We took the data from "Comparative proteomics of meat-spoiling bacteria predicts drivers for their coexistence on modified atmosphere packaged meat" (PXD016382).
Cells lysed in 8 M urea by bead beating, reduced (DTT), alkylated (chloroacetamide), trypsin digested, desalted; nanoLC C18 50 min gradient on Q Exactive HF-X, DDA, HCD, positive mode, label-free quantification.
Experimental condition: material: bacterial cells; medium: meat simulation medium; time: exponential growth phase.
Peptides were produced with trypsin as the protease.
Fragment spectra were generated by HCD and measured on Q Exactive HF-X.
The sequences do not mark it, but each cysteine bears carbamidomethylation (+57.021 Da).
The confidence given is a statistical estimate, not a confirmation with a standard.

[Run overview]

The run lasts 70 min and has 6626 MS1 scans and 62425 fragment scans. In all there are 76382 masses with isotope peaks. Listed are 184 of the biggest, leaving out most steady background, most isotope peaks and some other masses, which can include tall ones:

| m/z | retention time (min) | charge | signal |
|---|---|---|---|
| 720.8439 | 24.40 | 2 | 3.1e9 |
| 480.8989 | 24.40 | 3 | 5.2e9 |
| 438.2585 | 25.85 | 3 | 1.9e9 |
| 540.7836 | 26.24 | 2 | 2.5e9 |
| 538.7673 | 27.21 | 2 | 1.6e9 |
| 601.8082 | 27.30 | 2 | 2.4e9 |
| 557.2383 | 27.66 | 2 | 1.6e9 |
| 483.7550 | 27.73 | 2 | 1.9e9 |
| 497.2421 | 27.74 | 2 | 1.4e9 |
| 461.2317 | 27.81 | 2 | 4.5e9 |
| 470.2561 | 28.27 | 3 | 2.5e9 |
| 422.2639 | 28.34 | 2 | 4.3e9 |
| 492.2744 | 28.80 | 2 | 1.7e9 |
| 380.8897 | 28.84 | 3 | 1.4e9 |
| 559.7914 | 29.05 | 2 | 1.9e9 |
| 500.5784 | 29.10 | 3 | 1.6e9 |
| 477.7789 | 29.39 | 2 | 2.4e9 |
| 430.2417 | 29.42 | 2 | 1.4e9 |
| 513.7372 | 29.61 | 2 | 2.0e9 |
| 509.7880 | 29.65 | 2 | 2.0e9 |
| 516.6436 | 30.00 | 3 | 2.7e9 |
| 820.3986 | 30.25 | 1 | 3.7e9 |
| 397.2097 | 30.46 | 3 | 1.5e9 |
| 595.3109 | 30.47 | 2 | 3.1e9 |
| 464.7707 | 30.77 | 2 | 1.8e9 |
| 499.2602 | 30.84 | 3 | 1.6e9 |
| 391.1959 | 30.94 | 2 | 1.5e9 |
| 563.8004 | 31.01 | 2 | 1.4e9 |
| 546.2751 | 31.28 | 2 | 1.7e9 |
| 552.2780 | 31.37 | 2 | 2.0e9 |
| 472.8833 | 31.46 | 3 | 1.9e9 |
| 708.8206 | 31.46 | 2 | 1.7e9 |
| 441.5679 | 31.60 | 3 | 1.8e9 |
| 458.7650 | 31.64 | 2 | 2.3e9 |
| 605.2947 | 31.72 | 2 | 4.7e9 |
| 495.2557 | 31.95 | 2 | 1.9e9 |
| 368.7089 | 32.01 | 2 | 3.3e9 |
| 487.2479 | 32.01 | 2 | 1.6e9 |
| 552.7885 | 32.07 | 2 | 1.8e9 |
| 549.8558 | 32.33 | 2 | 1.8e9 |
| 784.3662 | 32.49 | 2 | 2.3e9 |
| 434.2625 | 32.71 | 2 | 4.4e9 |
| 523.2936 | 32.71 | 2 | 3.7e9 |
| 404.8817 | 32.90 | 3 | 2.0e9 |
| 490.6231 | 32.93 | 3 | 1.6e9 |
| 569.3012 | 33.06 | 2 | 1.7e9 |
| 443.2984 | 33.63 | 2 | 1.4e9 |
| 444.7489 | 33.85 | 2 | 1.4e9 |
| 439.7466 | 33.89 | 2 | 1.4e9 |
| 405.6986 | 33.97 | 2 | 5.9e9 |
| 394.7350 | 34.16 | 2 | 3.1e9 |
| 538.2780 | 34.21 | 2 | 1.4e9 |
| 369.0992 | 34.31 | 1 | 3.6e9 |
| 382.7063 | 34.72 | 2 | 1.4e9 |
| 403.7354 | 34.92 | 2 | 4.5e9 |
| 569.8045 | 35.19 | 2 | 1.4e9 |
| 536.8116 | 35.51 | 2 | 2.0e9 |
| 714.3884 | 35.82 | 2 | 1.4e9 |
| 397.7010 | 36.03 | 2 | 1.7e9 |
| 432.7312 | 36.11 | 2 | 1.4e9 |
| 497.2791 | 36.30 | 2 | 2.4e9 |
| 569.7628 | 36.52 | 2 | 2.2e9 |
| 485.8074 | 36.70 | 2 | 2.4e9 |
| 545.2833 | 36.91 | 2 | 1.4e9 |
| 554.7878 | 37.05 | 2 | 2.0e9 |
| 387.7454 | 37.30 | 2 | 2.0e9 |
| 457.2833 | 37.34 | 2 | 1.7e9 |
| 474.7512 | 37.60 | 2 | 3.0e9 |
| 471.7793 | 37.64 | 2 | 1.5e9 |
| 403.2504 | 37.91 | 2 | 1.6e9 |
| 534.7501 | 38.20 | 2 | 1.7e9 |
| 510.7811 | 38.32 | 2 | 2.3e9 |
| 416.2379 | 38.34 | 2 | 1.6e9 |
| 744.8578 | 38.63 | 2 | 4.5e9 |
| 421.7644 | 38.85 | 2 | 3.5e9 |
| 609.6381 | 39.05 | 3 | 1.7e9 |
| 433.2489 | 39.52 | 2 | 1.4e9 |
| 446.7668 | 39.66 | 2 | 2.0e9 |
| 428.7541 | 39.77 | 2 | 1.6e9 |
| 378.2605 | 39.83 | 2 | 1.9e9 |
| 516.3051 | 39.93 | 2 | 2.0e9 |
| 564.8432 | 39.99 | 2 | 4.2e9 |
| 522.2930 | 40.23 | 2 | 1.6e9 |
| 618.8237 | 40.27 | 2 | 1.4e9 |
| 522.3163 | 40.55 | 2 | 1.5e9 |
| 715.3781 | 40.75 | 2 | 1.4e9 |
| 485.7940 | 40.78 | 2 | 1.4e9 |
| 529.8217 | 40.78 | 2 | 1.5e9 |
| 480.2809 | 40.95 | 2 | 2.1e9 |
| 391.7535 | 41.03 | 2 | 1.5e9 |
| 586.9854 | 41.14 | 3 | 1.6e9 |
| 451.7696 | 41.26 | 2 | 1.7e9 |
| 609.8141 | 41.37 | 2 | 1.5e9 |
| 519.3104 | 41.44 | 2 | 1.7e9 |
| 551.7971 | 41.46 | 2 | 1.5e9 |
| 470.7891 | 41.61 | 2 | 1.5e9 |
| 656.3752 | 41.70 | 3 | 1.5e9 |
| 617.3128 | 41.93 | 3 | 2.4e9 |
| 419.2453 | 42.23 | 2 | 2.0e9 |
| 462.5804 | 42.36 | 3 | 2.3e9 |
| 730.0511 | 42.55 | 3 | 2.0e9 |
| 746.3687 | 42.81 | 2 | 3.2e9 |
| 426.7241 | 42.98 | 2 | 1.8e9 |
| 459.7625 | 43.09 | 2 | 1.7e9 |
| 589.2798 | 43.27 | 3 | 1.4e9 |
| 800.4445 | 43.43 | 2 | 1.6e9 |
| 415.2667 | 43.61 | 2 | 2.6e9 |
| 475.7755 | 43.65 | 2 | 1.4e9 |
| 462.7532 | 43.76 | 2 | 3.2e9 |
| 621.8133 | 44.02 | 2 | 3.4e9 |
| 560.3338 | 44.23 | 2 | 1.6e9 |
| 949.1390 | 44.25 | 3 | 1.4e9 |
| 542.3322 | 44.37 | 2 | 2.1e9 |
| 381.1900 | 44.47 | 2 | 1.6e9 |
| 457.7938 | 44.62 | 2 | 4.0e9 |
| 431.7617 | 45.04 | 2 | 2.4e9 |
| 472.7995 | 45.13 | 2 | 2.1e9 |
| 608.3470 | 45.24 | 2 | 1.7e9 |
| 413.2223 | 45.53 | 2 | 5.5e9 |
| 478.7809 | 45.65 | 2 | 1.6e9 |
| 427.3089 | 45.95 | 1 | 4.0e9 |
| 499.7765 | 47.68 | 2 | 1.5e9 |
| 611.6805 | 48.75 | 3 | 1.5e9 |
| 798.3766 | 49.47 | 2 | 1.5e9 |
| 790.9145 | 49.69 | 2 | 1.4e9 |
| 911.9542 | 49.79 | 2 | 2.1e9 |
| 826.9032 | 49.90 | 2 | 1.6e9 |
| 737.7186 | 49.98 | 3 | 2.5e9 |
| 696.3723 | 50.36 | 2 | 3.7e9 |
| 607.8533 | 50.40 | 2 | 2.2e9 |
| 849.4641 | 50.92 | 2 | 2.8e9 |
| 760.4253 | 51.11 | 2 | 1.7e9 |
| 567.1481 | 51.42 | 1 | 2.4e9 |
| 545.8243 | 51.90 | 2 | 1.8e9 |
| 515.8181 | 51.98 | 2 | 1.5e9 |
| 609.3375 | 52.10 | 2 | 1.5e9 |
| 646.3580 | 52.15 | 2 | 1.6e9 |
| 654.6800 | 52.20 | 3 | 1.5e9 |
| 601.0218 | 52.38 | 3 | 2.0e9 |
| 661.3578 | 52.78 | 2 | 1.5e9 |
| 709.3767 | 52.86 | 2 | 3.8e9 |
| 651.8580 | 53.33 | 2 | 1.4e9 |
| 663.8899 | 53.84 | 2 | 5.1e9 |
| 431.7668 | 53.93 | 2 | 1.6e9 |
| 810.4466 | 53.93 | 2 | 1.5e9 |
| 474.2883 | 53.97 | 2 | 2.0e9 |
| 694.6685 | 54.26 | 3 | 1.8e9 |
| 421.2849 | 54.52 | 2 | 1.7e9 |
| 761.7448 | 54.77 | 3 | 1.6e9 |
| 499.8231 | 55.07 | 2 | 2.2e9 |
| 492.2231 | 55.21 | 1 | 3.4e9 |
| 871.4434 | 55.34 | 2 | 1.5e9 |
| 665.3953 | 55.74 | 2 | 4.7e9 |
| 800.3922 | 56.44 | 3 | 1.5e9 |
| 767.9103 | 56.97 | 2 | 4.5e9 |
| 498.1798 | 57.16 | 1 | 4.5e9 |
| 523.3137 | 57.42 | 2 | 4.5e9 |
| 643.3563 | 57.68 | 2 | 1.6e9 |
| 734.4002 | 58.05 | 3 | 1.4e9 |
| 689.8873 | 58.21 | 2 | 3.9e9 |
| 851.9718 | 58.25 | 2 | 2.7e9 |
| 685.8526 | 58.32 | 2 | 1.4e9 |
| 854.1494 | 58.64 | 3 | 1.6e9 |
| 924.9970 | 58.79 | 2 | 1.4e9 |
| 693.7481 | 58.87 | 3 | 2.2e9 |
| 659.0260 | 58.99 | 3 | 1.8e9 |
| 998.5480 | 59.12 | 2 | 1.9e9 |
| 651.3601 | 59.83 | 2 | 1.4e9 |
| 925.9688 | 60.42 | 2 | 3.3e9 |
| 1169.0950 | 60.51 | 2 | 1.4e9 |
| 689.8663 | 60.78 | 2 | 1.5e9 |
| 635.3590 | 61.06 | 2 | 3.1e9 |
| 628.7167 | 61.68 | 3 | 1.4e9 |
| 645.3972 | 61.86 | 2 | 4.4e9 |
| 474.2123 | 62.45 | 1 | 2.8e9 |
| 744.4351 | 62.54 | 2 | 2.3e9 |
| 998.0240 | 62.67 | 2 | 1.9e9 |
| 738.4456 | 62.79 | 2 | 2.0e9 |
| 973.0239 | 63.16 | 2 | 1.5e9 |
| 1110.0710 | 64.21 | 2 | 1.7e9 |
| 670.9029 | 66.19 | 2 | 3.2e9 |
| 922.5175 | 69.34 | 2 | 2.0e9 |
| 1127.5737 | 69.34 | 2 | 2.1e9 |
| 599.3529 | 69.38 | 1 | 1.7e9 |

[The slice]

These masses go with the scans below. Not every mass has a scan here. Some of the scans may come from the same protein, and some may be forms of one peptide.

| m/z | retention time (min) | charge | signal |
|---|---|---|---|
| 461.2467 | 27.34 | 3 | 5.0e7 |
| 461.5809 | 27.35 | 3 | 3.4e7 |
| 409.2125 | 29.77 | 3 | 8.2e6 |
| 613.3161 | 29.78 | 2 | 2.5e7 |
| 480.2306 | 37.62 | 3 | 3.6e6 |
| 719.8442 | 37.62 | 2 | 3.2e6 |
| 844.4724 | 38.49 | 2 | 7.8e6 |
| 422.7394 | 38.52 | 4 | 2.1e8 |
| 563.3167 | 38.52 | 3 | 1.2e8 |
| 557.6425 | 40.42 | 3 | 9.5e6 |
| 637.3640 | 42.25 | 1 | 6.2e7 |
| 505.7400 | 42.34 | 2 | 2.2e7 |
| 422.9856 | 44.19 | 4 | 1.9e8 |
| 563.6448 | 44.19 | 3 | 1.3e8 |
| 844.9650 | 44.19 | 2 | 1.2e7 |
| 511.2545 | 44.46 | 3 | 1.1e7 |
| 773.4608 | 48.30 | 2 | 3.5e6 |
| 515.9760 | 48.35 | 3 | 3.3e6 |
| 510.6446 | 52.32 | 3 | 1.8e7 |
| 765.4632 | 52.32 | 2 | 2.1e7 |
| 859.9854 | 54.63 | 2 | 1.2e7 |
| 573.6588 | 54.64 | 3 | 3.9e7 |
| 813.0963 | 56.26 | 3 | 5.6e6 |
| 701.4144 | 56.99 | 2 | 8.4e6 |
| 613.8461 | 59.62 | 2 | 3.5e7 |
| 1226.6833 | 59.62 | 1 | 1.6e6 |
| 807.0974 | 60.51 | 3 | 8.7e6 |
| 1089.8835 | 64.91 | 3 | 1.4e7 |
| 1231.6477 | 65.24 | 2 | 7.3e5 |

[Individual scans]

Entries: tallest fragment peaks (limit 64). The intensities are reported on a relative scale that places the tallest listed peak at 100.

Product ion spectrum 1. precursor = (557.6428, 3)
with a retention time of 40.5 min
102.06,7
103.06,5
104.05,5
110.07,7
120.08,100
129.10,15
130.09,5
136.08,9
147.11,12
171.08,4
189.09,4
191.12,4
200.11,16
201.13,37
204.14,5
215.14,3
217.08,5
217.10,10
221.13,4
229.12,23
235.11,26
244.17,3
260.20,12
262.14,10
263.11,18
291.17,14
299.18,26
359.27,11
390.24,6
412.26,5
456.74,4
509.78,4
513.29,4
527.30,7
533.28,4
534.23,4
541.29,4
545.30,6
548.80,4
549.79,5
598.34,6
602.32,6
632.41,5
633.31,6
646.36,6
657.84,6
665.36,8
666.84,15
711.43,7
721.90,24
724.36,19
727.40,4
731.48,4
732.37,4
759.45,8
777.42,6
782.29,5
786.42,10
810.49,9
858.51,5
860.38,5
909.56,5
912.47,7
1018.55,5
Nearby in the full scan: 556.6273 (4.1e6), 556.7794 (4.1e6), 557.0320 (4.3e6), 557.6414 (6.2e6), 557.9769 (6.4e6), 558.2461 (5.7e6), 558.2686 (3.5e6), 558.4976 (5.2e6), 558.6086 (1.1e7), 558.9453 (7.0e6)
Ions assigned:
147.11	y1
204.14	y2
291.17	y3
390.24	y4
527.30	y5
598.34	y6
711.43	y7
810.49	y8
909.56	y9
665.36	y13^2
721.90	y14^2
786.42	y15^2
229.12	b2
129.10	y1-H2O
130.09	y1-NH3
777.42	y15-H2O^2
201.13	a2
102.06	imm(E)
110.07	imm(H)
Possible sequences:
1. VELEN[Ammonia-loss]GHVVLAHVSGK - 70%
2. another sequence or form - 30%

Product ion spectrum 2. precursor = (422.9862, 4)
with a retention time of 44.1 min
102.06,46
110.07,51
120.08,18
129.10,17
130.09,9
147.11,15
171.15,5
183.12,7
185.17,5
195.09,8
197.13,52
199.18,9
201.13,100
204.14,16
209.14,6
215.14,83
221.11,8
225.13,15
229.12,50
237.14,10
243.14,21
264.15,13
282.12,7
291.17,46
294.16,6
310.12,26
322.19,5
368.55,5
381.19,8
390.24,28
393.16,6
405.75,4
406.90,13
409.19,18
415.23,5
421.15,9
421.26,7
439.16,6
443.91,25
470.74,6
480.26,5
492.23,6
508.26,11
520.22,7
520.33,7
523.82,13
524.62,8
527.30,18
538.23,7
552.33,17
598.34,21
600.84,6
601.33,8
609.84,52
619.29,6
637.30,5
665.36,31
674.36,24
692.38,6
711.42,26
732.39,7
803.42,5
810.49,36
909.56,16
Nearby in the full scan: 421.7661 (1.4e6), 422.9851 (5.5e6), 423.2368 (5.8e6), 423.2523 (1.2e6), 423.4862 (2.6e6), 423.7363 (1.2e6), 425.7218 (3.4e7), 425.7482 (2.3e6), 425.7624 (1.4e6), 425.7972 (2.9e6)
Ions assigned:
147.11	y1
204.14	y2
291.17	y3
390.24	y4
527.30	y5
264.15	y5^2
598.34	y6
711.42	y7
810.49	y8
405.75	y8^2
909.56	y9
523.82	y10^2
552.33	y11^2
368.55	y11^3
609.84	y12^2
406.90	y12^3
674.36	y13^2
229.12	b2
129.10	y1-H2O
130.09	y1-NH3
600.84	y12-H2O^2
601.33	y12-NH3^2
665.36	y13-H2O^2
201.13	a2
195.09	internal GH
209.14	internal HV-CO
215.14	internal EL-CO
225.13	internal EL-H2O
237.14	internal HV
243.14	internal EL
294.16	internal GHV
310.12	internal N[Deamidated]GH
322.19	internal LAH
381.19	internal HVSG
409.19	internal N[Deamidated]GHV
421.26	internal VLAH
439.16	internal EN[Deamidated]GH
102.06	imm(E)
110.07	imm(H)
Possible sequences:
1. VELEN[Deamidated]GHVVLAHVSGK - 99%

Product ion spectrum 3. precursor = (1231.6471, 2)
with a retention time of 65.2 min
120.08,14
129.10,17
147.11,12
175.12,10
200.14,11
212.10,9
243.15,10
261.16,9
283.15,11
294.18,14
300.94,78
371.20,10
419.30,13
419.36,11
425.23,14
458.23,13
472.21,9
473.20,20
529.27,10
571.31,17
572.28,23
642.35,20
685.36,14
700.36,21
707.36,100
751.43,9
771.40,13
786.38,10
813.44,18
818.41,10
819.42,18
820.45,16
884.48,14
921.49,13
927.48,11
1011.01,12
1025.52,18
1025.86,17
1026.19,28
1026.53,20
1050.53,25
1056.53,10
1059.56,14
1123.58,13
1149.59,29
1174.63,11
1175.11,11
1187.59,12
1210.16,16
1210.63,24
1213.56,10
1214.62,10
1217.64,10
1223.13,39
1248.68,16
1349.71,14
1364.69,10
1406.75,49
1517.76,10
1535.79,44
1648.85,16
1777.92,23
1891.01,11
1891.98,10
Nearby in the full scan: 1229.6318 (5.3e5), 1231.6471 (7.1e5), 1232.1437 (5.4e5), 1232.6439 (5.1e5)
Ions assigned:
147.11	y1
294.18	y2
425.23	y3
707.36	y6
820.45	y7
921.49	y8
1050.53	y9
1149.59	y10
1248.68	y11
1349.71	y12
1406.75	y13
1535.79	y14
1648.85	y15
1777.92	y16
1891.01	y17
1174.63	y21^2
243.15	b2
473.20	b4
572.28	b5
685.36	b6
927.48	b8
1056.53	b9
1214.62	b11
771.40	b14^2
129.10	y1-H2O
1517.76	y14-H2O
1011.01	b19-NH3^2
1223.13	precursor-NH3^2
212.10	internal PN
283.15	internal PNA
458.23	internal KDDV
120.08	imm(F)
Possible sequences:
1. [Carbamyl]-AKDDVIEIEGTVVETLPNAMFK - 85%
2. another sequence or form - 15%

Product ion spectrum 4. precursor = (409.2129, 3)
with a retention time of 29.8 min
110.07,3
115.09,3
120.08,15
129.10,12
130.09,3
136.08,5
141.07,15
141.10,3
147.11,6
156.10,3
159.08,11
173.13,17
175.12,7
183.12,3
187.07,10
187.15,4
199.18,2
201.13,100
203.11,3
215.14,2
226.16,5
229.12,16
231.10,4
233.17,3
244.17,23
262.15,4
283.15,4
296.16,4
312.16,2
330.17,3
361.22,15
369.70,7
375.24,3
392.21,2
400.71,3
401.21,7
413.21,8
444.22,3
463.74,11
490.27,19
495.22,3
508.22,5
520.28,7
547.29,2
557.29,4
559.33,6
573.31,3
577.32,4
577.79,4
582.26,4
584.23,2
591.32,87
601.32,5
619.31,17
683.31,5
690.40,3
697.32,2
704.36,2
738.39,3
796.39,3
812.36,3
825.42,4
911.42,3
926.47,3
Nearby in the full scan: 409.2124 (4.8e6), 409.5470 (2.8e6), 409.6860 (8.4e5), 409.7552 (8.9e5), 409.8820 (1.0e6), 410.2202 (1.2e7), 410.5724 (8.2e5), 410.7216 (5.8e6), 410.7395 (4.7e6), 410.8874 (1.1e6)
Ions assigned:
147.11	y1
244.17	y2
738.39	y6
369.70	y6^2
825.42	y7
413.21	y7^2
926.47	y8
463.74	y8^2
520.28	y9^2
577.79	y10^2
187.07	b2
401.21	b4
129.10	y1-H2O
130.09	y1-NH3
226.16	y2-H2O
159.08	a2
110.07	imm(H)
Possible sequences:
1. ADLTSHEEVPK - 99%

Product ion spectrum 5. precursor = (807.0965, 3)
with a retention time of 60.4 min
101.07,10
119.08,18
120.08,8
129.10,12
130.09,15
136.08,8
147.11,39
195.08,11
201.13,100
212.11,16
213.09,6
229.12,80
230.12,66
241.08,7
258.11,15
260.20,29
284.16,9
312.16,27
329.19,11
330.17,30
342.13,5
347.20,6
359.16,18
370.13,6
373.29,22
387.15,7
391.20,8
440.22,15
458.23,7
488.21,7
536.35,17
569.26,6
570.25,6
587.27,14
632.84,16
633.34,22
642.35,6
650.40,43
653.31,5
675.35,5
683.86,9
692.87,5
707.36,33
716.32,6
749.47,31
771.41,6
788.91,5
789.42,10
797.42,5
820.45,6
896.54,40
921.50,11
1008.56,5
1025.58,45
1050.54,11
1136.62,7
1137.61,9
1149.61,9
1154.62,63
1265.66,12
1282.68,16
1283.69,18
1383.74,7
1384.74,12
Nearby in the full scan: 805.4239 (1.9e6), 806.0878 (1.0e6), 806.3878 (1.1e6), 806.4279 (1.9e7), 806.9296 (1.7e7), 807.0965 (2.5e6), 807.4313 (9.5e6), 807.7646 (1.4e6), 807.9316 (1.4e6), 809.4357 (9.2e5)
Against scan 3, this peptide measures about 43.01 Da lighter. Recurring here: scan 3's y1, y6, y7, y8, y9 and y10. Shifted by that mass: scan 3's b6 to 642.35.
Ions assigned:
147.11	y1
707.36	y6
820.45	y7
921.50	y8
1050.54	y9
1149.61	y10
642.35	b6
771.41	b7
129.10	y1-H2O
130.09	y1-NH3
120.08	imm(F)
Possible sequences:
1. AKDDVIEIEGTVVETLPNAMFK - 90%
Further peaks fit a co-eluting peptide: DLTQEEFVNYLIK/2 at m/z 806.43, with b2 229.12, y2 260.20, b3 330.17, y3 373.29, b4 458.23, y4 536.35, b5 587.27, y5 650.40, b6 716.32, y6 749.47, y7 896.54, y8 1025.58, y9 1154.62, y10 1282.68, y11 1383.74

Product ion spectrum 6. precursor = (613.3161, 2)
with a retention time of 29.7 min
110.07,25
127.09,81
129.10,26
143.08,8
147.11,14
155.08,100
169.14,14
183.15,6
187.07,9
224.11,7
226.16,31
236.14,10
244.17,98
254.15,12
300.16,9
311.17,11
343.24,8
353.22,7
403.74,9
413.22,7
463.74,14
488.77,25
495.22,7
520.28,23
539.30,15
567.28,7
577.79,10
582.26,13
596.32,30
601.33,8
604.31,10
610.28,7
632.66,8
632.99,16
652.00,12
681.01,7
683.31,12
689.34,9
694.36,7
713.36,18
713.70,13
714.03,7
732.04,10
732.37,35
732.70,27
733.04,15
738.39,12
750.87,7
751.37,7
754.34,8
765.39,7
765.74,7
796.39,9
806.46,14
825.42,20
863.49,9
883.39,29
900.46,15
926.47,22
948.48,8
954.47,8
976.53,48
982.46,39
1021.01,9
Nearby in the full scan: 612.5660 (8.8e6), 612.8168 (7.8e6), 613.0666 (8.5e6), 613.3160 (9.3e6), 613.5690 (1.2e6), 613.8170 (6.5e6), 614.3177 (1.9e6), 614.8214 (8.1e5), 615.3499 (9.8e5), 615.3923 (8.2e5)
The same neutral mass as scan 4, in a different charge state and at about the same time. Recurring here: that scan's y2, y6, y7, y7^2, y8, y8^2, y9^2 and y10^2.
Ions assigned:
147.11	y1
244.17	y2
343.24	y3
601.33	y5
738.39	y6
825.42	y7
413.22	y7^2
926.47	y8
463.74	y8^2
520.28	y9^2
577.79	y10^2
187.07	b2
300.16	b3
754.34	b7
883.39	b8
982.46	b9
129.10	y1-H2O
226.16	y2-H2O
954.47	a9
604.31	precursor-H2O^2
110.07	imm(H)
Possible sequences:
1. ADLTSHEEVPK - 99%

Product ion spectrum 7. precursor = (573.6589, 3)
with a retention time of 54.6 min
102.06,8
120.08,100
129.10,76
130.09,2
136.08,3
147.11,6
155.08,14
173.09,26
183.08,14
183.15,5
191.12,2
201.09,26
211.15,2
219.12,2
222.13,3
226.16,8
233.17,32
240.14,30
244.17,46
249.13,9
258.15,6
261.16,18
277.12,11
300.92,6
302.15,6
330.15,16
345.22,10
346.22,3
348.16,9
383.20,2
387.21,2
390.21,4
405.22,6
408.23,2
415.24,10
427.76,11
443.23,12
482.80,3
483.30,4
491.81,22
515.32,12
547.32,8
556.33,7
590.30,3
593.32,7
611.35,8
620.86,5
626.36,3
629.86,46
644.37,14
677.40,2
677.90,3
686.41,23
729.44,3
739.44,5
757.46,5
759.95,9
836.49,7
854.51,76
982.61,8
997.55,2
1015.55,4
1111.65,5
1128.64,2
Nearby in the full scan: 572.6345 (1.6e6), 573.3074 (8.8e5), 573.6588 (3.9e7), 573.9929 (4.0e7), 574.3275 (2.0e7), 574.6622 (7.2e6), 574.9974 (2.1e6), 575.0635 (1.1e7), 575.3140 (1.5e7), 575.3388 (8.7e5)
Ions assigned:
147.11	y1
244.17	y2
345.22	y3
515.32	y5
644.37	y6
757.46	y7
854.51	y8
427.76	y8^2
982.61	y9
491.81	y9^2
1111.65	y10
556.33	y10^2
629.86	y11^2
686.41	y12^2
759.95	y13^2
201.09	b2
348.16	b3
129.10	y1-H2O
130.09	y1-NH3
226.16	y2-H2O
626.36	y6-H2O
739.44	y7-H2O
836.49	y8-H2O
482.80	y9-H2O^2
483.30	y9-NH3^2
547.32	y10-H2O^2
620.86	y11-H2O^2
677.40	y12-H2O^2
677.90	y12-NH3^2
183.08	b2-H2O
330.15	b3-H2O
443.23	b4-H2O
590.30	b5-H2O
102.06	a1
173.09	a2
183.15	internal PI-CO
191.12	internal AF-CO
211.15	internal PI
219.12	internal AF
233.17	internal FL-CO
240.14	internal EK-H2O
249.13	internal FE-CO
258.15	internal EK
261.16	internal FL
277.12	internal FE
387.21	internal FEK-H2O
390.21	internal LFE
405.22	internal FEK
408.23	internal FLF
611.35	internal PIEGLT
120.08	imm(F)
Possible sequences:
1. EAFLFEKPIEGLTPK - 99%

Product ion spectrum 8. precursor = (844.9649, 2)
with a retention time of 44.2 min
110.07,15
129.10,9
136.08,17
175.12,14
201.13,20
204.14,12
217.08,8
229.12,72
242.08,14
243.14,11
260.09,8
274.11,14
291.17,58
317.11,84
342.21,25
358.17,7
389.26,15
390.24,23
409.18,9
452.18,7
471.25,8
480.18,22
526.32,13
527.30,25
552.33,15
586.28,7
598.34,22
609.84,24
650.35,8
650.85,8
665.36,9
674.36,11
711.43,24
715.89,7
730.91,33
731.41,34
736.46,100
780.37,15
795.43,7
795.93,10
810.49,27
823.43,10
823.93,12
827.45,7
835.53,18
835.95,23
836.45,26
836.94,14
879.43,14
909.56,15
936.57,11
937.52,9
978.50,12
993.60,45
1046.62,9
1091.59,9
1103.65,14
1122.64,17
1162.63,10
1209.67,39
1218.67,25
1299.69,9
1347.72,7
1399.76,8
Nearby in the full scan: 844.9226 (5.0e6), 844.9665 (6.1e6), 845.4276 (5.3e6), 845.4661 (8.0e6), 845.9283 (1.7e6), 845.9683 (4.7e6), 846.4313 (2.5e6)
The same neutral mass as scan 2, at another charge and at about the same time. Recurring here: scan 2's y5, y6, y7, y8, y9, y11^2, y12^2 and y13^2.
Ions assigned:
204.14	y2
291.17	y3
390.24	y4
527.30	y5
598.34	y6
711.43	y7
810.49	y8
909.56	y9
1046.62	y10
1103.65	y11
552.33	y11^2
1218.67	y12
609.84	y12^2
1347.72	y13
674.36	y13^2
730.91	y14^2
795.43	y15^2
229.12	b2
342.21	b3
471.25	b4
586.28	b5
780.37	b7
879.43	b8
978.50	b9
1091.59	b10
1162.63	b11
1299.69	b12
650.35	b12^2
129.10	y1-H2O
665.36	y13-H2O^2
201.13	a2
835.95	precursor-H2O^2
836.45	precursor-NH3^2
243.14	internal EL
358.17	internal LEN[Deamidated]
110.07	imm(H)
650.85	b12^2 iso1
731.41	y14^2 iso1
795.93	y15^2 iso1
Possible sequences:
1. VELEN[Deamidated]GHVVLAHVSGK - 99%

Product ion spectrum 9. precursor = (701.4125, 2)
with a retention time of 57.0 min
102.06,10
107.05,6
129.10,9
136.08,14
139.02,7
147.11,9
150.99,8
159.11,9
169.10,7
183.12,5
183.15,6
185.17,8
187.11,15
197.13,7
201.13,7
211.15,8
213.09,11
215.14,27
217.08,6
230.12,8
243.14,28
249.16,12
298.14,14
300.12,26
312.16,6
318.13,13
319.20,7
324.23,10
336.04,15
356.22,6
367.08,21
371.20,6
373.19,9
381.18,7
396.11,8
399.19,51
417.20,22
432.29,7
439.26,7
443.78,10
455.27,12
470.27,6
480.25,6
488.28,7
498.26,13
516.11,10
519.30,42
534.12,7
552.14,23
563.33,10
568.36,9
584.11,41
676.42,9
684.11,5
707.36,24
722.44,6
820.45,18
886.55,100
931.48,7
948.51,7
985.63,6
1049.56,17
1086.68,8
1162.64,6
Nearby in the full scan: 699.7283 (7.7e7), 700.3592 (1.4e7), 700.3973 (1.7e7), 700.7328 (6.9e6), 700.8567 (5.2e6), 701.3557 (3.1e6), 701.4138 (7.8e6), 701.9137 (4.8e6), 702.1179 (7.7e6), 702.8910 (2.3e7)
Ions assigned:
147.11	y1
319.20	y3
432.29	y4
563.33	y5
676.42	y6
886.55	y8
443.78	y8^2
985.63	y9
1086.68	y10
187.11	b2
417.20	b4
129.10	y1-H2O
201.13	y2-NH3
169.10	b2-H2O
298.14	b3-H2O
399.19	b4-H2O
498.26	b5-H2O
159.11	a2
300.12	internal SET-H2O
318.13	internal SET
324.23	internal PII
455.27	internal PIIM
568.36	internal PIIML
102.06	imm(E)
Possible sequences:
1. VSETVPIIMLTAK - 99%

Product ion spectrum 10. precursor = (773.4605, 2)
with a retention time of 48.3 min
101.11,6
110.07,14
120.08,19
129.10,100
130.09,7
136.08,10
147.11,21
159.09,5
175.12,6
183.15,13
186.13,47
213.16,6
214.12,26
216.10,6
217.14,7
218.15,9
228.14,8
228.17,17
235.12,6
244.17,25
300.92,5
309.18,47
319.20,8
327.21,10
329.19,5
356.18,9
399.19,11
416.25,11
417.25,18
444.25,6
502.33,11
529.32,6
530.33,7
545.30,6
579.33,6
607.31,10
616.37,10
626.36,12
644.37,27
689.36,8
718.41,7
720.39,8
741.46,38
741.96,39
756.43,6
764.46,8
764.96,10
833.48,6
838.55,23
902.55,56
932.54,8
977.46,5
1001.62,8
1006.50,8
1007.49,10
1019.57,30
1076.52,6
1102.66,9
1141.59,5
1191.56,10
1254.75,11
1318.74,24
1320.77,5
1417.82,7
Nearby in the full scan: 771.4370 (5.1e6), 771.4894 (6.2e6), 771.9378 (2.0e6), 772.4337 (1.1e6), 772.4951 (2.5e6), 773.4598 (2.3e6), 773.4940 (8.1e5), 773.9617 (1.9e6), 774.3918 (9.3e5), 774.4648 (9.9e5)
Ions assigned:
147.11	y1
218.15	y2
319.20	y3
579.33	y5
902.55	y8
1001.62	y9
1318.74	y12
1417.82	y13
228.17	b2
444.25	b4
545.30	b5
644.37	b6
129.10	y1-H2O
130.09	y1-NH3
838.55	y8-CH4SO
1254.75	y12-CH4SO
626.36	b6-H2O
101.11	a1
616.37	a6
741.46	precursor-CH4SO^2
764.46	precursor-H2O^2
741.96	precursor-CH4SO^2 iso1
Possible sequences:
1. KVSETVPIIM[Oxidation]LTAK - 99%

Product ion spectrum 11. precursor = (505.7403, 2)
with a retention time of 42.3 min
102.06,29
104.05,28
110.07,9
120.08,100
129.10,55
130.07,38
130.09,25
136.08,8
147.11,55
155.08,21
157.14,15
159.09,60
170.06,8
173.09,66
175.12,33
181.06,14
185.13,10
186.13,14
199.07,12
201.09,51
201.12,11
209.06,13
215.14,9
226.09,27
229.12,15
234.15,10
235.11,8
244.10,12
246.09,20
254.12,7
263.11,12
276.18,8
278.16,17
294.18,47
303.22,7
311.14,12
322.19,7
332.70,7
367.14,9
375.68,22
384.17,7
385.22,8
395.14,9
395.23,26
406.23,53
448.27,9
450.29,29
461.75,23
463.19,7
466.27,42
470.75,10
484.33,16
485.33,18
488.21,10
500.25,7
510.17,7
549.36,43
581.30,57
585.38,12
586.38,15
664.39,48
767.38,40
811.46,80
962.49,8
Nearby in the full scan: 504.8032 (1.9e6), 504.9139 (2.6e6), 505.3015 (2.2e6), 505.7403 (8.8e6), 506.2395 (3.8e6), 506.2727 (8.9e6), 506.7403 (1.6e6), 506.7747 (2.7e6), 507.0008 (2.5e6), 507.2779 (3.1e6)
Ions assigned:
147.11	y1
294.18	y2
395.23	y3
466.27	y4
581.30	y5
767.38	y6
244.10	b2
129.10	y1-H2O
130.09	y1-NH3
276.18	y2-H2O
448.27	y4-H2O
375.68	y6-NH3^2
226.09	b2-H2O
102.06	a1
120.08	imm(F)
159.09	imm(W)
Possible sequences:
1. ENWDATFK - 99%

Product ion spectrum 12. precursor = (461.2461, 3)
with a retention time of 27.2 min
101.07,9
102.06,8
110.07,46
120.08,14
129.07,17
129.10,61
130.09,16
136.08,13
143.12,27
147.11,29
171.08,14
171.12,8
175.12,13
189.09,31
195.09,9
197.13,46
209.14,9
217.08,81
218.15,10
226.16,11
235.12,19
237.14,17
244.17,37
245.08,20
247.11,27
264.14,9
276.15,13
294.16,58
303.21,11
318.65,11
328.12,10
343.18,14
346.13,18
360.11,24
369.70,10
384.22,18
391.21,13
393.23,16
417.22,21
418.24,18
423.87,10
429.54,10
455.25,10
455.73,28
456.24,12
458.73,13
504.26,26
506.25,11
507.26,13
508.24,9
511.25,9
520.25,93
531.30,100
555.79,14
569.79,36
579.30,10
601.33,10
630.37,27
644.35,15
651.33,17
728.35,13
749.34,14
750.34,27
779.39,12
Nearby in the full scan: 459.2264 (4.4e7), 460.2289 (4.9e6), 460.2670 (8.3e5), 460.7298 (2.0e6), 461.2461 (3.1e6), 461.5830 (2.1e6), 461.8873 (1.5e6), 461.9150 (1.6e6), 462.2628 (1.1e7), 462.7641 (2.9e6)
Against scan 6, the neutral mass is about 156.10 Da heavier. Recurring here: scan 6's y1, y2 and y5. Moved by the same mass: that scan's b2 to 343.18 (b3 here).
Ions assigned:
147.11	y1
244.17	y2
601.33	y5
369.70	y6^2
343.18	b3
644.35	b6
391.21	b7^2
455.73	b8^2
520.25	b9^2
569.79	b10^2
129.10	y1-H2O
130.09	y1-NH3
226.16	y2-H2O
511.25	b9-H2O^2
455.25	precursor-H2O^3
102.06	imm(E)
110.07	imm(H)
Possible sequences:
1. RADLTSHEEVPK - 99%

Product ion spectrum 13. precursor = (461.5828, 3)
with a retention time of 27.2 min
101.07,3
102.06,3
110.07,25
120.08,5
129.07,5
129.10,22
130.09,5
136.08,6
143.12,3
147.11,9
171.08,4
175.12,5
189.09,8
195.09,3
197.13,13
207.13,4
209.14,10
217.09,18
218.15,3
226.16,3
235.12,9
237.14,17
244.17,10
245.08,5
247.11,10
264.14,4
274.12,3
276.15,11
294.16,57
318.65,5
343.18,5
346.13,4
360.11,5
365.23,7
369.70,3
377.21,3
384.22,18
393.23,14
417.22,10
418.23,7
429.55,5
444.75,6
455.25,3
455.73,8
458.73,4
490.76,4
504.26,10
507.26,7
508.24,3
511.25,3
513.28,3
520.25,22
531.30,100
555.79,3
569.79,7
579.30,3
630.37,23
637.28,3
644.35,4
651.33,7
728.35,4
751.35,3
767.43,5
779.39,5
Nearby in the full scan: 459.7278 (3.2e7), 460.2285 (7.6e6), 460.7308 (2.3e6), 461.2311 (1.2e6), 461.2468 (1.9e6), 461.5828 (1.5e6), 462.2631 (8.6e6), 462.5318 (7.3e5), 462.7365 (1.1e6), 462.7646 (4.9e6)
Ions assigned:
147.11	y1
244.17	y2
369.70	y6^2
343.18	b3
644.35	b6
455.73	b8^2
520.25	b9^2
569.79	b10^2
129.10	y1-H2O
130.09	y1-NH3
226.16	y2-H2O
511.25	b9-H2O^2
455.25	precursor-H2O^3
102.06	imm(E)
110.07	imm(H)
Possible sequences:
1. RADLTSHEEVPK as its M+1 isotope - 85%
2. another sequence or form - 15%

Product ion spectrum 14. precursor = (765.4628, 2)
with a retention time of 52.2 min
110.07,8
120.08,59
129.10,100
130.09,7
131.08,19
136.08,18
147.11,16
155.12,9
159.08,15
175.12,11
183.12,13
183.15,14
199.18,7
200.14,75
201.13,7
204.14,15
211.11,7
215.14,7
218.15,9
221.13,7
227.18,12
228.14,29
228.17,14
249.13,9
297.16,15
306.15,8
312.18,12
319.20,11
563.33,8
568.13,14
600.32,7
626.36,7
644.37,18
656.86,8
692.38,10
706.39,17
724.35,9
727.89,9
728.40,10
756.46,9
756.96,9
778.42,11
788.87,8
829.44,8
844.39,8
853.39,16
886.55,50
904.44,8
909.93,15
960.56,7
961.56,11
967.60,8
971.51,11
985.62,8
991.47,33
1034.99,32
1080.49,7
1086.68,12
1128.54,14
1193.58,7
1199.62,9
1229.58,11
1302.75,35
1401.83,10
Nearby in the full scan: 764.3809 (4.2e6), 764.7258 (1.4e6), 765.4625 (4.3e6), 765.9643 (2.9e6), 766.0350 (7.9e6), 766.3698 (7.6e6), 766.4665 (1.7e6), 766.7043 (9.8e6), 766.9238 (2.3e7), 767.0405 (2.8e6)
Against scan 10, this peptide measures about 16.00 Da lighter. Recurring here: scan 10's b2, b6, y1, y2 and y3. Moved by the same mass: that scan's y5 to 563.33, y8 to 886.55, y9 to 985.62, y12 to 1302.75, y13 to 1401.83.
Ions assigned:
147.11	y1
218.15	y2
319.20	y3
563.33	y5
886.55	y8
985.62	y9
1086.68	y10
1302.75	y12
1401.83	y13
228.17	b2
644.37	b6
967.60	b9
129.10	y1-H2O
130.09	y1-NH3
200.14	y2-H2O
201.13	y2-NH3
626.36	b6-H2O
756.46	precursor-H2O^2
756.96	precursor-H2O^2 iso1
Possible sequences:
1. KVSETVPIIMLTAK - 99%
Further peaks fit a co-eluting peptide: NLSYLEEAFTHSSYVNEHR/3 at m/z 766.04, with y1 175.12, b2 228.14, y2 312.18, y7 904.44, y8 991.47, y9 1128.54, y10 1229.58

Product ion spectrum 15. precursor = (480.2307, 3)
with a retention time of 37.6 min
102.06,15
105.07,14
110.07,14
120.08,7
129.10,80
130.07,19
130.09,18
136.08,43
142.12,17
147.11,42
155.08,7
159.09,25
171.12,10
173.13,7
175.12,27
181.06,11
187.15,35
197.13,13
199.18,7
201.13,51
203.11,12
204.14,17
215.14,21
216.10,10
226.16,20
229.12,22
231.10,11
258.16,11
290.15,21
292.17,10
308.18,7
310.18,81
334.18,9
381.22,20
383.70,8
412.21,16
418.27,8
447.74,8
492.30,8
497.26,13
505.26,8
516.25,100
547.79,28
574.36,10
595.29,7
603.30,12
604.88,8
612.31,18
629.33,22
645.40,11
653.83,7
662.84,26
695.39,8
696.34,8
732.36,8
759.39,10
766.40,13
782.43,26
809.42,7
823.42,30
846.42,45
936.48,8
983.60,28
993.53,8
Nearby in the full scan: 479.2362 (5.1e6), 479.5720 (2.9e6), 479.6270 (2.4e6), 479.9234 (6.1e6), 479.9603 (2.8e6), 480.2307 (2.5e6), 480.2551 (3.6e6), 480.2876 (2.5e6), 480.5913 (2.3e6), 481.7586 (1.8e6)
Ions assigned:
147.11	y1
204.14	y2
447.74	y8^2
505.26	y9^2
129.10	y1-H2O
130.09	y1-NH3
102.06	a1
216.10	a2
120.08	imm(F)
159.09	imm(W)
Possible sequences:
1. ENWDATFKQDGK - 90%
Further peaks fit a co-eluting peptide: ITETGLGHIPEDR/3 at m/z 479.92, with y1 175.12, b2 215.14, y2 290.15, y4 516.25, y5 629.33, y6 766.40, b8 809.42, y7 823.42

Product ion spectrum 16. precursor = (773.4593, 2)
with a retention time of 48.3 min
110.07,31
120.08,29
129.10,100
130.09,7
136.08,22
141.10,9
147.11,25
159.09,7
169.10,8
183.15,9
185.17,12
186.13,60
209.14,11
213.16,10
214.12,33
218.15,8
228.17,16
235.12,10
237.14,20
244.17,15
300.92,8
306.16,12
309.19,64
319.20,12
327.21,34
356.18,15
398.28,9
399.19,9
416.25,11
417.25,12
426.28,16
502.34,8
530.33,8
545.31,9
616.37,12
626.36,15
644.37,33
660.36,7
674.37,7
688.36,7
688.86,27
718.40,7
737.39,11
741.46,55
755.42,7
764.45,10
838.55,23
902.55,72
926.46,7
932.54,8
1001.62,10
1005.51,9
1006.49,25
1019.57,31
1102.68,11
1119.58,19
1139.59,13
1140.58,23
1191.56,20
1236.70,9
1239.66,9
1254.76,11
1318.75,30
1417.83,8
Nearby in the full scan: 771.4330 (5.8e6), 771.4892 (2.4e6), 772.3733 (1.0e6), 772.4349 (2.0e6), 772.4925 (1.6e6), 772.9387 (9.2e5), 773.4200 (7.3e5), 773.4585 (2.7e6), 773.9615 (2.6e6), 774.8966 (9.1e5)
Same precursor as scan 10 and at about the same time. Recurring here: scan 10's b6, y1, y2, y3, y8, y9, y12 and y13.
Ions assigned:
147.11	y1
218.15	y2
319.20	y3
902.55	y8
1001.62	y9
1102.68	y10
1318.75	y12
1417.83	y13
228.17	b2
644.37	b6
129.10	y1-H2O
130.09	y1-NH3
838.55	y8-CH4SO
1254.76	y12-CH4SO
626.36	b6-H2O
616.37	a6
741.46	precursor-CH4SO^2
764.45	precursor-H2O^2
Possible sequences:
1. KVSETVPIIM[Oxidation]LTAK - 90%

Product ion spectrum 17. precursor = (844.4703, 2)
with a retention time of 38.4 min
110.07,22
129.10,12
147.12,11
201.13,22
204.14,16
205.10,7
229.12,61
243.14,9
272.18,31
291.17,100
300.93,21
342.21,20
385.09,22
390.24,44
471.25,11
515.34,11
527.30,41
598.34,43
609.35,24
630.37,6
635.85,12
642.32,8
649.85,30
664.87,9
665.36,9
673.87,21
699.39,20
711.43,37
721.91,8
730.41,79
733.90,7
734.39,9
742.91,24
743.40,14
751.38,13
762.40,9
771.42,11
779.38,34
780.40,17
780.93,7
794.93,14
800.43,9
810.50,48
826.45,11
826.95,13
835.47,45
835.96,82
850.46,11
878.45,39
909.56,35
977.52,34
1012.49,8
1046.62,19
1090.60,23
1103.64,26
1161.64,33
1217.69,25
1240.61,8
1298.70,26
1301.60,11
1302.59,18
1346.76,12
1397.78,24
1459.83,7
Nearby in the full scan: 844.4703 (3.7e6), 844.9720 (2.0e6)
Compared with scan 8, this peptide measures about 0.99 Da lighter. Shared peaks include scan 8's y4, y5, y6, y7, y8, y9, y10 and y11. Moved by the same mass: that scan's b7 to 779.38, b8 to 878.45, b9 to 977.52, b10 to 1090.60, b11 to 1161.64.
Ions assigned:
147.12	y1
204.14	y2
291.17	y3
390.24	y4
527.30	y5
598.34	y6
711.43	y7
810.50	y8
909.56	y9
1046.62	y10
1103.64	y11
1217.69	y12
609.35	y12^2
673.87	y13^2
1459.83	y14
730.41	y14^2
794.93	y15^2
229.12	b2
342.21	b3
471.25	b4
642.32	b6
779.38	b7
878.45	b8
977.52	b9
1090.60	b10
1161.64	b11
1298.70	b12
649.85	b12^2
1397.78	b13
699.39	b13^2
742.91	b14^2
771.42	b15^2
129.10	y1-H2O
664.87	y13-H2O^2
665.36	y13-NH3^2
733.90	b14-H2O^2
734.39	b14-NH3^2
201.13	a2
751.38	a7
835.47	precursor-H2O^2
835.96	precursor-NH3^2
243.14	internal EL
110.07	imm(H)
Possible sequences:
1. VELENGHVVLAHVSGK - 99%

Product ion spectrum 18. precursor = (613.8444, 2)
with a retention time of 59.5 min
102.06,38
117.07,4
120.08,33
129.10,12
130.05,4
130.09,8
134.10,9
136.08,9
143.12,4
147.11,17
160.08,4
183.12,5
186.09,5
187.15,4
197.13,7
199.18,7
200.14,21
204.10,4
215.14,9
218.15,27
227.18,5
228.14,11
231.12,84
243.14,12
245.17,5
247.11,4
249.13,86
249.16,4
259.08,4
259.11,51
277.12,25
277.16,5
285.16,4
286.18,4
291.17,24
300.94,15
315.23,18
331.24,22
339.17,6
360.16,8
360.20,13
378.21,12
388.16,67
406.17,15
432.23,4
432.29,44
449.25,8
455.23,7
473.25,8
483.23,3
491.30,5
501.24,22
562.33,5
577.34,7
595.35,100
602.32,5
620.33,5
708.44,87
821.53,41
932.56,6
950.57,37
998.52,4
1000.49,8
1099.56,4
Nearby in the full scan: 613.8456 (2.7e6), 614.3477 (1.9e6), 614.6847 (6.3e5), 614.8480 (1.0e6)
Ions assigned:
147.11	y1
218.15	y2
331.24	y3
432.29	y4
595.35	y5
708.44	y6
821.53	y7
950.57	y8
277.12	b2
406.17	b3
129.10	y1-H2O
130.09	y1-NH3
200.14	y2-H2O
577.34	y5-H2O
932.56	y8-H2O
259.11	b2-H2O
388.16	b3-H2O
501.24	b4-H2O
102.06	a1
249.13	a2
187.15	internal TL-CO
197.13	internal TL-H2O
199.18	internal LL-CO
215.14	internal TL
227.18	internal LL
243.14	internal EL
286.18	internal TLA
378.21	internal LYT
449.25	internal YTLA
491.30	internal LLYT
120.08	imm(F)
136.08	imm(Y)
Possible sequences:
1. EFELLYTLAK - 99%

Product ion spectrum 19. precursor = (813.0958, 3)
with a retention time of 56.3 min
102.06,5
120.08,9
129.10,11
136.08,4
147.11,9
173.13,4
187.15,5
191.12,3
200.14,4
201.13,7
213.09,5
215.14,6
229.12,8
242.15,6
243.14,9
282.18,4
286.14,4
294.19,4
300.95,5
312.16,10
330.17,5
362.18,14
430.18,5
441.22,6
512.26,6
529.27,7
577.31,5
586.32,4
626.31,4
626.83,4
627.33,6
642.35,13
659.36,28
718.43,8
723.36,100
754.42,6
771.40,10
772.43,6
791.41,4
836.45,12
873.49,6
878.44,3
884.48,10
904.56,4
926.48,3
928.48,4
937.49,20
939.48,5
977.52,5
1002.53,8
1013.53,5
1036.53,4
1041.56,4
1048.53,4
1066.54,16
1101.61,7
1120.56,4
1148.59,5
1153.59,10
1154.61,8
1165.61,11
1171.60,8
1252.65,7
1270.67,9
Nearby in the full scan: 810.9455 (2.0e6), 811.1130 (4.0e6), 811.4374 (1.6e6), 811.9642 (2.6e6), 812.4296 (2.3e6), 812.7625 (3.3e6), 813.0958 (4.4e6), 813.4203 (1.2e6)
Ions assigned:
147.11	y1
294.19	y2
441.22	y3
512.26	y4
626.31	y5
723.36	y6
362.18	y6^2
836.45	y7
937.49	y8
1066.54	y9
1165.61	y10
200.14	b2
529.27	b5
642.35	b6
771.40	b7
884.48	b8
1013.53	b9
1171.60	b11
1270.67	b12
129.10	y1-H2O
659.36	y6-CH4SO
873.49	y8-CH4SO
1002.53	y9-CH4SO
1048.53	y9-H2O
1101.61	y10-CH4SO
1148.59	y10-NH3
1153.59	b11-H2O
1252.65	b12-H2O
626.83	b12-H2O^2
627.33	b12-NH3^2
791.41	b15-H2O^2
173.13	internal TV-CO
187.15	internal TL-CO
201.13	internal TV
215.14	internal TL
229.12	internal VE
243.14	internal IE
312.16	internal VET-H2O
330.17	internal VET
430.18	internal PNAM[Oxidation]
102.06	imm(E)
120.08	imm(F)
Possible sequences:
1. AKDDVIEIEGTVVETLPNAM[Oxidation]FK as its M+2 isotope - 99%

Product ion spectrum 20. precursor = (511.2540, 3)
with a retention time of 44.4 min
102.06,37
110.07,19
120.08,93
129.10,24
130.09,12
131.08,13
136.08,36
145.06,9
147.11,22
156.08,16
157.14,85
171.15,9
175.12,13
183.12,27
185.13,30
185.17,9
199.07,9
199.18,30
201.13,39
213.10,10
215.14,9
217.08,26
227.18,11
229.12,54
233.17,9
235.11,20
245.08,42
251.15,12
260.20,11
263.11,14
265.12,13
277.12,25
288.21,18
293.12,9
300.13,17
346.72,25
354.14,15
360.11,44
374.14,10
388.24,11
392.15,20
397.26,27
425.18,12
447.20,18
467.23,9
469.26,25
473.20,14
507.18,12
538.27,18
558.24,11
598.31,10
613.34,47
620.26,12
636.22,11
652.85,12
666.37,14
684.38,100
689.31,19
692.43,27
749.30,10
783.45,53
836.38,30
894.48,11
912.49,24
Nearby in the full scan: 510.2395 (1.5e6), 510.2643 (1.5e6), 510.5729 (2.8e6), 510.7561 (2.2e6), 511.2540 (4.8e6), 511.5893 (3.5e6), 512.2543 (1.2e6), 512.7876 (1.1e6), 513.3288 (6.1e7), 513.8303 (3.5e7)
Ions assigned:
147.11	y1
260.20	y2
613.34	y5
684.38	y6
783.45	y7
912.49	y8
229.12	b2
473.20	b4
620.26	b5
749.30	b6
129.10	y1-H2O
130.09	y1-NH3
666.37	y6-H2O
894.48	y8-H2O
201.13	a2
354.14	internal TDH
360.11	internal DED
374.14	internal EDF-H2O
392.15	internal EDF
425.18	internal ATDH
467.23	internal TDHL
507.18	internal DEDF
102.06	imm(E)
110.07	imm(H)
120.08	imm(F)
Possible sequences:
1. LDEDFEVATDHLK - 99%

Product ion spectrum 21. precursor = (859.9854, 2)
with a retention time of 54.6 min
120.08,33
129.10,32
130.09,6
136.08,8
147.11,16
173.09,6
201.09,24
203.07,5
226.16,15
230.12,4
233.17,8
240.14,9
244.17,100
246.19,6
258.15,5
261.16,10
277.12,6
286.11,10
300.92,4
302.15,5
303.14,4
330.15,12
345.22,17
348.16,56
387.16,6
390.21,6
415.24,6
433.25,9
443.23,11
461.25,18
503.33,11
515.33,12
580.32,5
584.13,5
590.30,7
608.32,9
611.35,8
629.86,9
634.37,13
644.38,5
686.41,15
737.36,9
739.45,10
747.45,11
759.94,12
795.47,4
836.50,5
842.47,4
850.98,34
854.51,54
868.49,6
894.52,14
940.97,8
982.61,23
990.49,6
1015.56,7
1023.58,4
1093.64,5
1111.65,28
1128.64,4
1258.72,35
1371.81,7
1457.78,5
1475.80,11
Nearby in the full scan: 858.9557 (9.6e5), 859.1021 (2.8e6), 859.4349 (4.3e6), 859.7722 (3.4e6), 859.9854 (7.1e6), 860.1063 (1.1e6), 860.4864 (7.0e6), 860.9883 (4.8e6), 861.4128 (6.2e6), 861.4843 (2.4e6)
The same neutral mass as scan 7, in a different charge state and at about the same time. Shared peaks include scan 7's y3, y5, y8, y9, y10, y11^2, y12^2 and y13^2.
Ions assigned:
147.11	y1
244.17	y2
345.22	y3
515.33	y5
854.51	y8
982.61	y9
1111.65	y10
1258.72	y11
629.86	y11^2
1371.81	y12
686.41	y12^2
759.94	y13^2
201.09	b2
348.16	b3
461.25	b4
608.32	b5
737.36	b6
1475.80	b13
129.10	y1-H2O
130.09	y1-NH3
226.16	y2-H2O
739.45	y7-H2O
836.50	y8-H2O
1093.64	y10-H2O
330.15	b3-H2O
443.23	b4-H2O
590.30	b5-H2O
1457.78	b13-H2O
173.09	a2
433.25	a4
580.32	a5
850.98	precursor-H2O^2
233.17	internal FL-CO
240.14	internal EK-H2O
258.15	internal EK
261.16	internal FL
277.12	internal FE
390.21	internal LFE
611.35	internal PIEGLT
120.08	imm(F)
Possible sequences:
1. EAFLFEKPIEGLTPK - 99%
Further peaks fit a co-eluting peptide: DSTTNTIKEPYSDTQFLMGTVVK/3 at m/z 859.10, with b2 203.07, y2 246.19, y5 503.33, y6 634.37, y7 747.45, y8 894.52, b9 990.49

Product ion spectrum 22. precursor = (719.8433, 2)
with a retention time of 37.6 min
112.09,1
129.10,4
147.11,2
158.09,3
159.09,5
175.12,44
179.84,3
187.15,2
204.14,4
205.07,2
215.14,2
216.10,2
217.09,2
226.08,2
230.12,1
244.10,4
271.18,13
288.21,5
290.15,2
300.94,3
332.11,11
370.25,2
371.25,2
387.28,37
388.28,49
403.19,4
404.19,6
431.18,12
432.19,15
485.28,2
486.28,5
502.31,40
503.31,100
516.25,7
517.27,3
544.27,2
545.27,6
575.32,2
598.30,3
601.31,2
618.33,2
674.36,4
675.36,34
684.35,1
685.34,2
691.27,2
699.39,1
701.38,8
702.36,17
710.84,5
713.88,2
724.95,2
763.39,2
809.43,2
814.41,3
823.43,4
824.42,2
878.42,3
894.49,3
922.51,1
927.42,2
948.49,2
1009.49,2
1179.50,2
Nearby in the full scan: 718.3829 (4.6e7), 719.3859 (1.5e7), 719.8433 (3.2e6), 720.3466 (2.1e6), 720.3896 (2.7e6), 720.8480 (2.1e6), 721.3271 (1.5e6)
Relative to scan 11, this peptide measures about 428.21 Da heavier. Recurring here: scan 11's b2 and y1. Shifted by that mass: scan 11's y3 to 823.43 (y7 here), y4 to 894.49 (y8 here), y5 to 1009.49 (y9 here).
Ions assigned:
147.11	y1
204.14	y2
575.32	y5
823.43	y7
894.49	y8
1009.49	y9
598.30	y10^2
244.10	b2
129.10	y1-H2O
226.08	b2-H2O
216.10	a2
710.84	precursor-H2O^2
159.09	imm(W)
Possible sequences:
1. ENWDATFKQDGK - 90%

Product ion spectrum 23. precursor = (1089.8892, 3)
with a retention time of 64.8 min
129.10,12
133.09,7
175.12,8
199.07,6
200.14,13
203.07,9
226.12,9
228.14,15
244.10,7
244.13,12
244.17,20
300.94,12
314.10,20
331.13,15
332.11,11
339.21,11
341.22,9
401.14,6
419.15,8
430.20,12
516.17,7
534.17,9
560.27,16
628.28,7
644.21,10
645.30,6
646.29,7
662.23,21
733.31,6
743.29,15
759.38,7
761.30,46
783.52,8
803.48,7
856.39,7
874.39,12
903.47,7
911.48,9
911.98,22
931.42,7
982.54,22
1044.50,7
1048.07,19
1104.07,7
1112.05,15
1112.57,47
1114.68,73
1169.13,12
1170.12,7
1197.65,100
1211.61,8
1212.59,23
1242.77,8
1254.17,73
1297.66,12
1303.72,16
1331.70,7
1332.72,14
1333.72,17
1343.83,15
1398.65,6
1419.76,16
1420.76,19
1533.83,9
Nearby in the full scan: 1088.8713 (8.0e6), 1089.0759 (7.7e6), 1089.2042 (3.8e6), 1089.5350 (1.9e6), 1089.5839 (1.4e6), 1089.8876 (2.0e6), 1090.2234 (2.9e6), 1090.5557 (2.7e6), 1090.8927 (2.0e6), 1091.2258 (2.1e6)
Ions assigned:
175.12	y1
783.52	y7
1114.68	y10
1242.77	y11
1343.83	y12
803.48	y14^2
982.54	y18^2
1048.07	y19^2
1112.57	y20^2
1169.13	y21^2
1197.65	y22^2
1254.17	y23^2
1303.72	y24^2
203.07	b2
332.11	b3
419.15	b4
534.17	b5
662.23	b6
761.30	b7
874.39	b8
931.42	b9
1044.50	b10
1398.65	b26^2
1104.07	y20-NH3^2
314.10	b3-H2O
401.14	b4-H2O
516.17	b5-H2O
743.29	b7-H2O
856.39	b8-H2O
733.31	a7
200.14	internal QV-CO
228.14	internal QV
244.10	internal DQ
331.13	internal SDQ
341.22	internal QVI
Possible sequences:
1. DSESDQVIGLEMGADDYVTKPFSPLTLIAR - 99%

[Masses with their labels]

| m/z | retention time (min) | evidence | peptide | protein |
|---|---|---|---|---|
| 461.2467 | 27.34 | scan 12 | RADLTSHEEVPK | Response regulator transcription factor (A0AAW9K1J1) |
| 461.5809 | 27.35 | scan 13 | RADLTSHEEVPK as its M+1 isotope | Response regulator transcription factor (A0AAW9K1J1) |
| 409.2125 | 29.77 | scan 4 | ADLTSHEEVPK | Response regulator transcription factor (A0AAW9K1J1) |
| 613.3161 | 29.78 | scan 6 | ADLTSHEEVPK | Response regulator transcription factor (A0AAW9K1J1) |
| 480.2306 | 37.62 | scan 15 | ENWDATFKQDGK | Response regulator transcription factor (A0AAW9K1J1) |
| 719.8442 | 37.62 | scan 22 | ENWDATFKQDGK | Response regulator transcription factor (A0AAW9K1J1) |
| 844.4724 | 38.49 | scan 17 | VELENGHVVLAHVSGK | infA |
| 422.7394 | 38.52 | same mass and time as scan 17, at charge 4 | VELENGHVVLAHVSGK | infA |
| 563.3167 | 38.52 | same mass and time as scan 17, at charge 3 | VELENGHVVLAHVSGK | infA |
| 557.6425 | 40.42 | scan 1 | VELEN[Ammonia-loss]GHVVLAHVSGK (uncertain) | infA, if the peptide is right |
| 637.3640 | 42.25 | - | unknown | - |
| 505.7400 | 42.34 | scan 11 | ENWDATFK | Response regulator transcription factor (A0AAW9K1J1) |
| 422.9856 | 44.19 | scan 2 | VELEN[Deamidated]GHVVLAHVSGK | infA |
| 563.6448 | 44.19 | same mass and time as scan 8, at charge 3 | VELEN[Deamidated]GHVVLAHVSGK | infA |
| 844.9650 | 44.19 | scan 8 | VELEN[Deamidated]GHVVLAHVSGK | infA |
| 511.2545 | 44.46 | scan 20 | LDEDFEVATDHLK | Response regulator transcription factor (A0AAW9K1J1) |
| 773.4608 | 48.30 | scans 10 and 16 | KVSETVPIIM[Oxidation]LTAK | Response regulator transcription factor (A0AAW9K1J1) |
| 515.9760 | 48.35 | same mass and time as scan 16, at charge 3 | KVSETVPIIM[Oxidation]LTAK | Response regulator transcription factor (A0AAW9K1J1) |
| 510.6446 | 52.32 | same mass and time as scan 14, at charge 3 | KVSETVPIIMLTAK | Response regulator transcription factor (A0AAW9K1J1) |
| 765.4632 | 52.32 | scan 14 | KVSETVPIIMLTAK | Response regulator transcription factor (A0AAW9K1J1) |
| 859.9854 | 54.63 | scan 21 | EAFLFEKPIEGLTPK | Response regulator transcription factor (A0AAW9K1J1) |
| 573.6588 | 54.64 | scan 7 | EAFLFEKPIEGLTPK | Response regulator transcription factor (A0AAW9K1J1) |
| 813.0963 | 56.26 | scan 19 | AKDDVIEIEGTVVETLPNAM[Oxidation]FK as its M+2 isotope | infA |
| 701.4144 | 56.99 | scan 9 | VSETVPIIMLTAK | Response regulator transcription factor (A0AAW9K1J1) |
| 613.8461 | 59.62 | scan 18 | EFELLYTLAK | Response regulator transcription factor (A0AAW9K1J1) |
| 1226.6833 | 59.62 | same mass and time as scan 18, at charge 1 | EFELLYTLAK | Response regulator transcription factor (A0AAW9K1J1) |
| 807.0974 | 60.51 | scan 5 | AKDDVIEIEGTVVETLPNAMFK | infA |
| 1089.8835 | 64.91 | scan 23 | DSESDQVIGLEMGADDYVTKPFSPLTLIAR | Response regulator transcription factor (A0AAW9K1J1) |
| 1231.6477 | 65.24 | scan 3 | [Carbamyl]-AKDDVIEIEGTVVETLPNAMFK | infA |

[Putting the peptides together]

- Scans 2, 3, 5, 8, 17 and 19: 2 peptides of Translation initiation factor IF-1 (infA, A0AAW9JV59). These scans cover residues 2-39 of its 72 residues. Scan 1 may belong here too.
- Scans 4, 6, 7, 9, 10, 11, 12, 13, 14, 15, 16, 18, 20, 21, 22 and 23: 10 peptides of Response regulator transcription factor (RAK27_01165, A0AAW9K1J1). These scans cover residues 23-34, 70-113, 120-131, 134-146 and 153-177 of its 239 residues.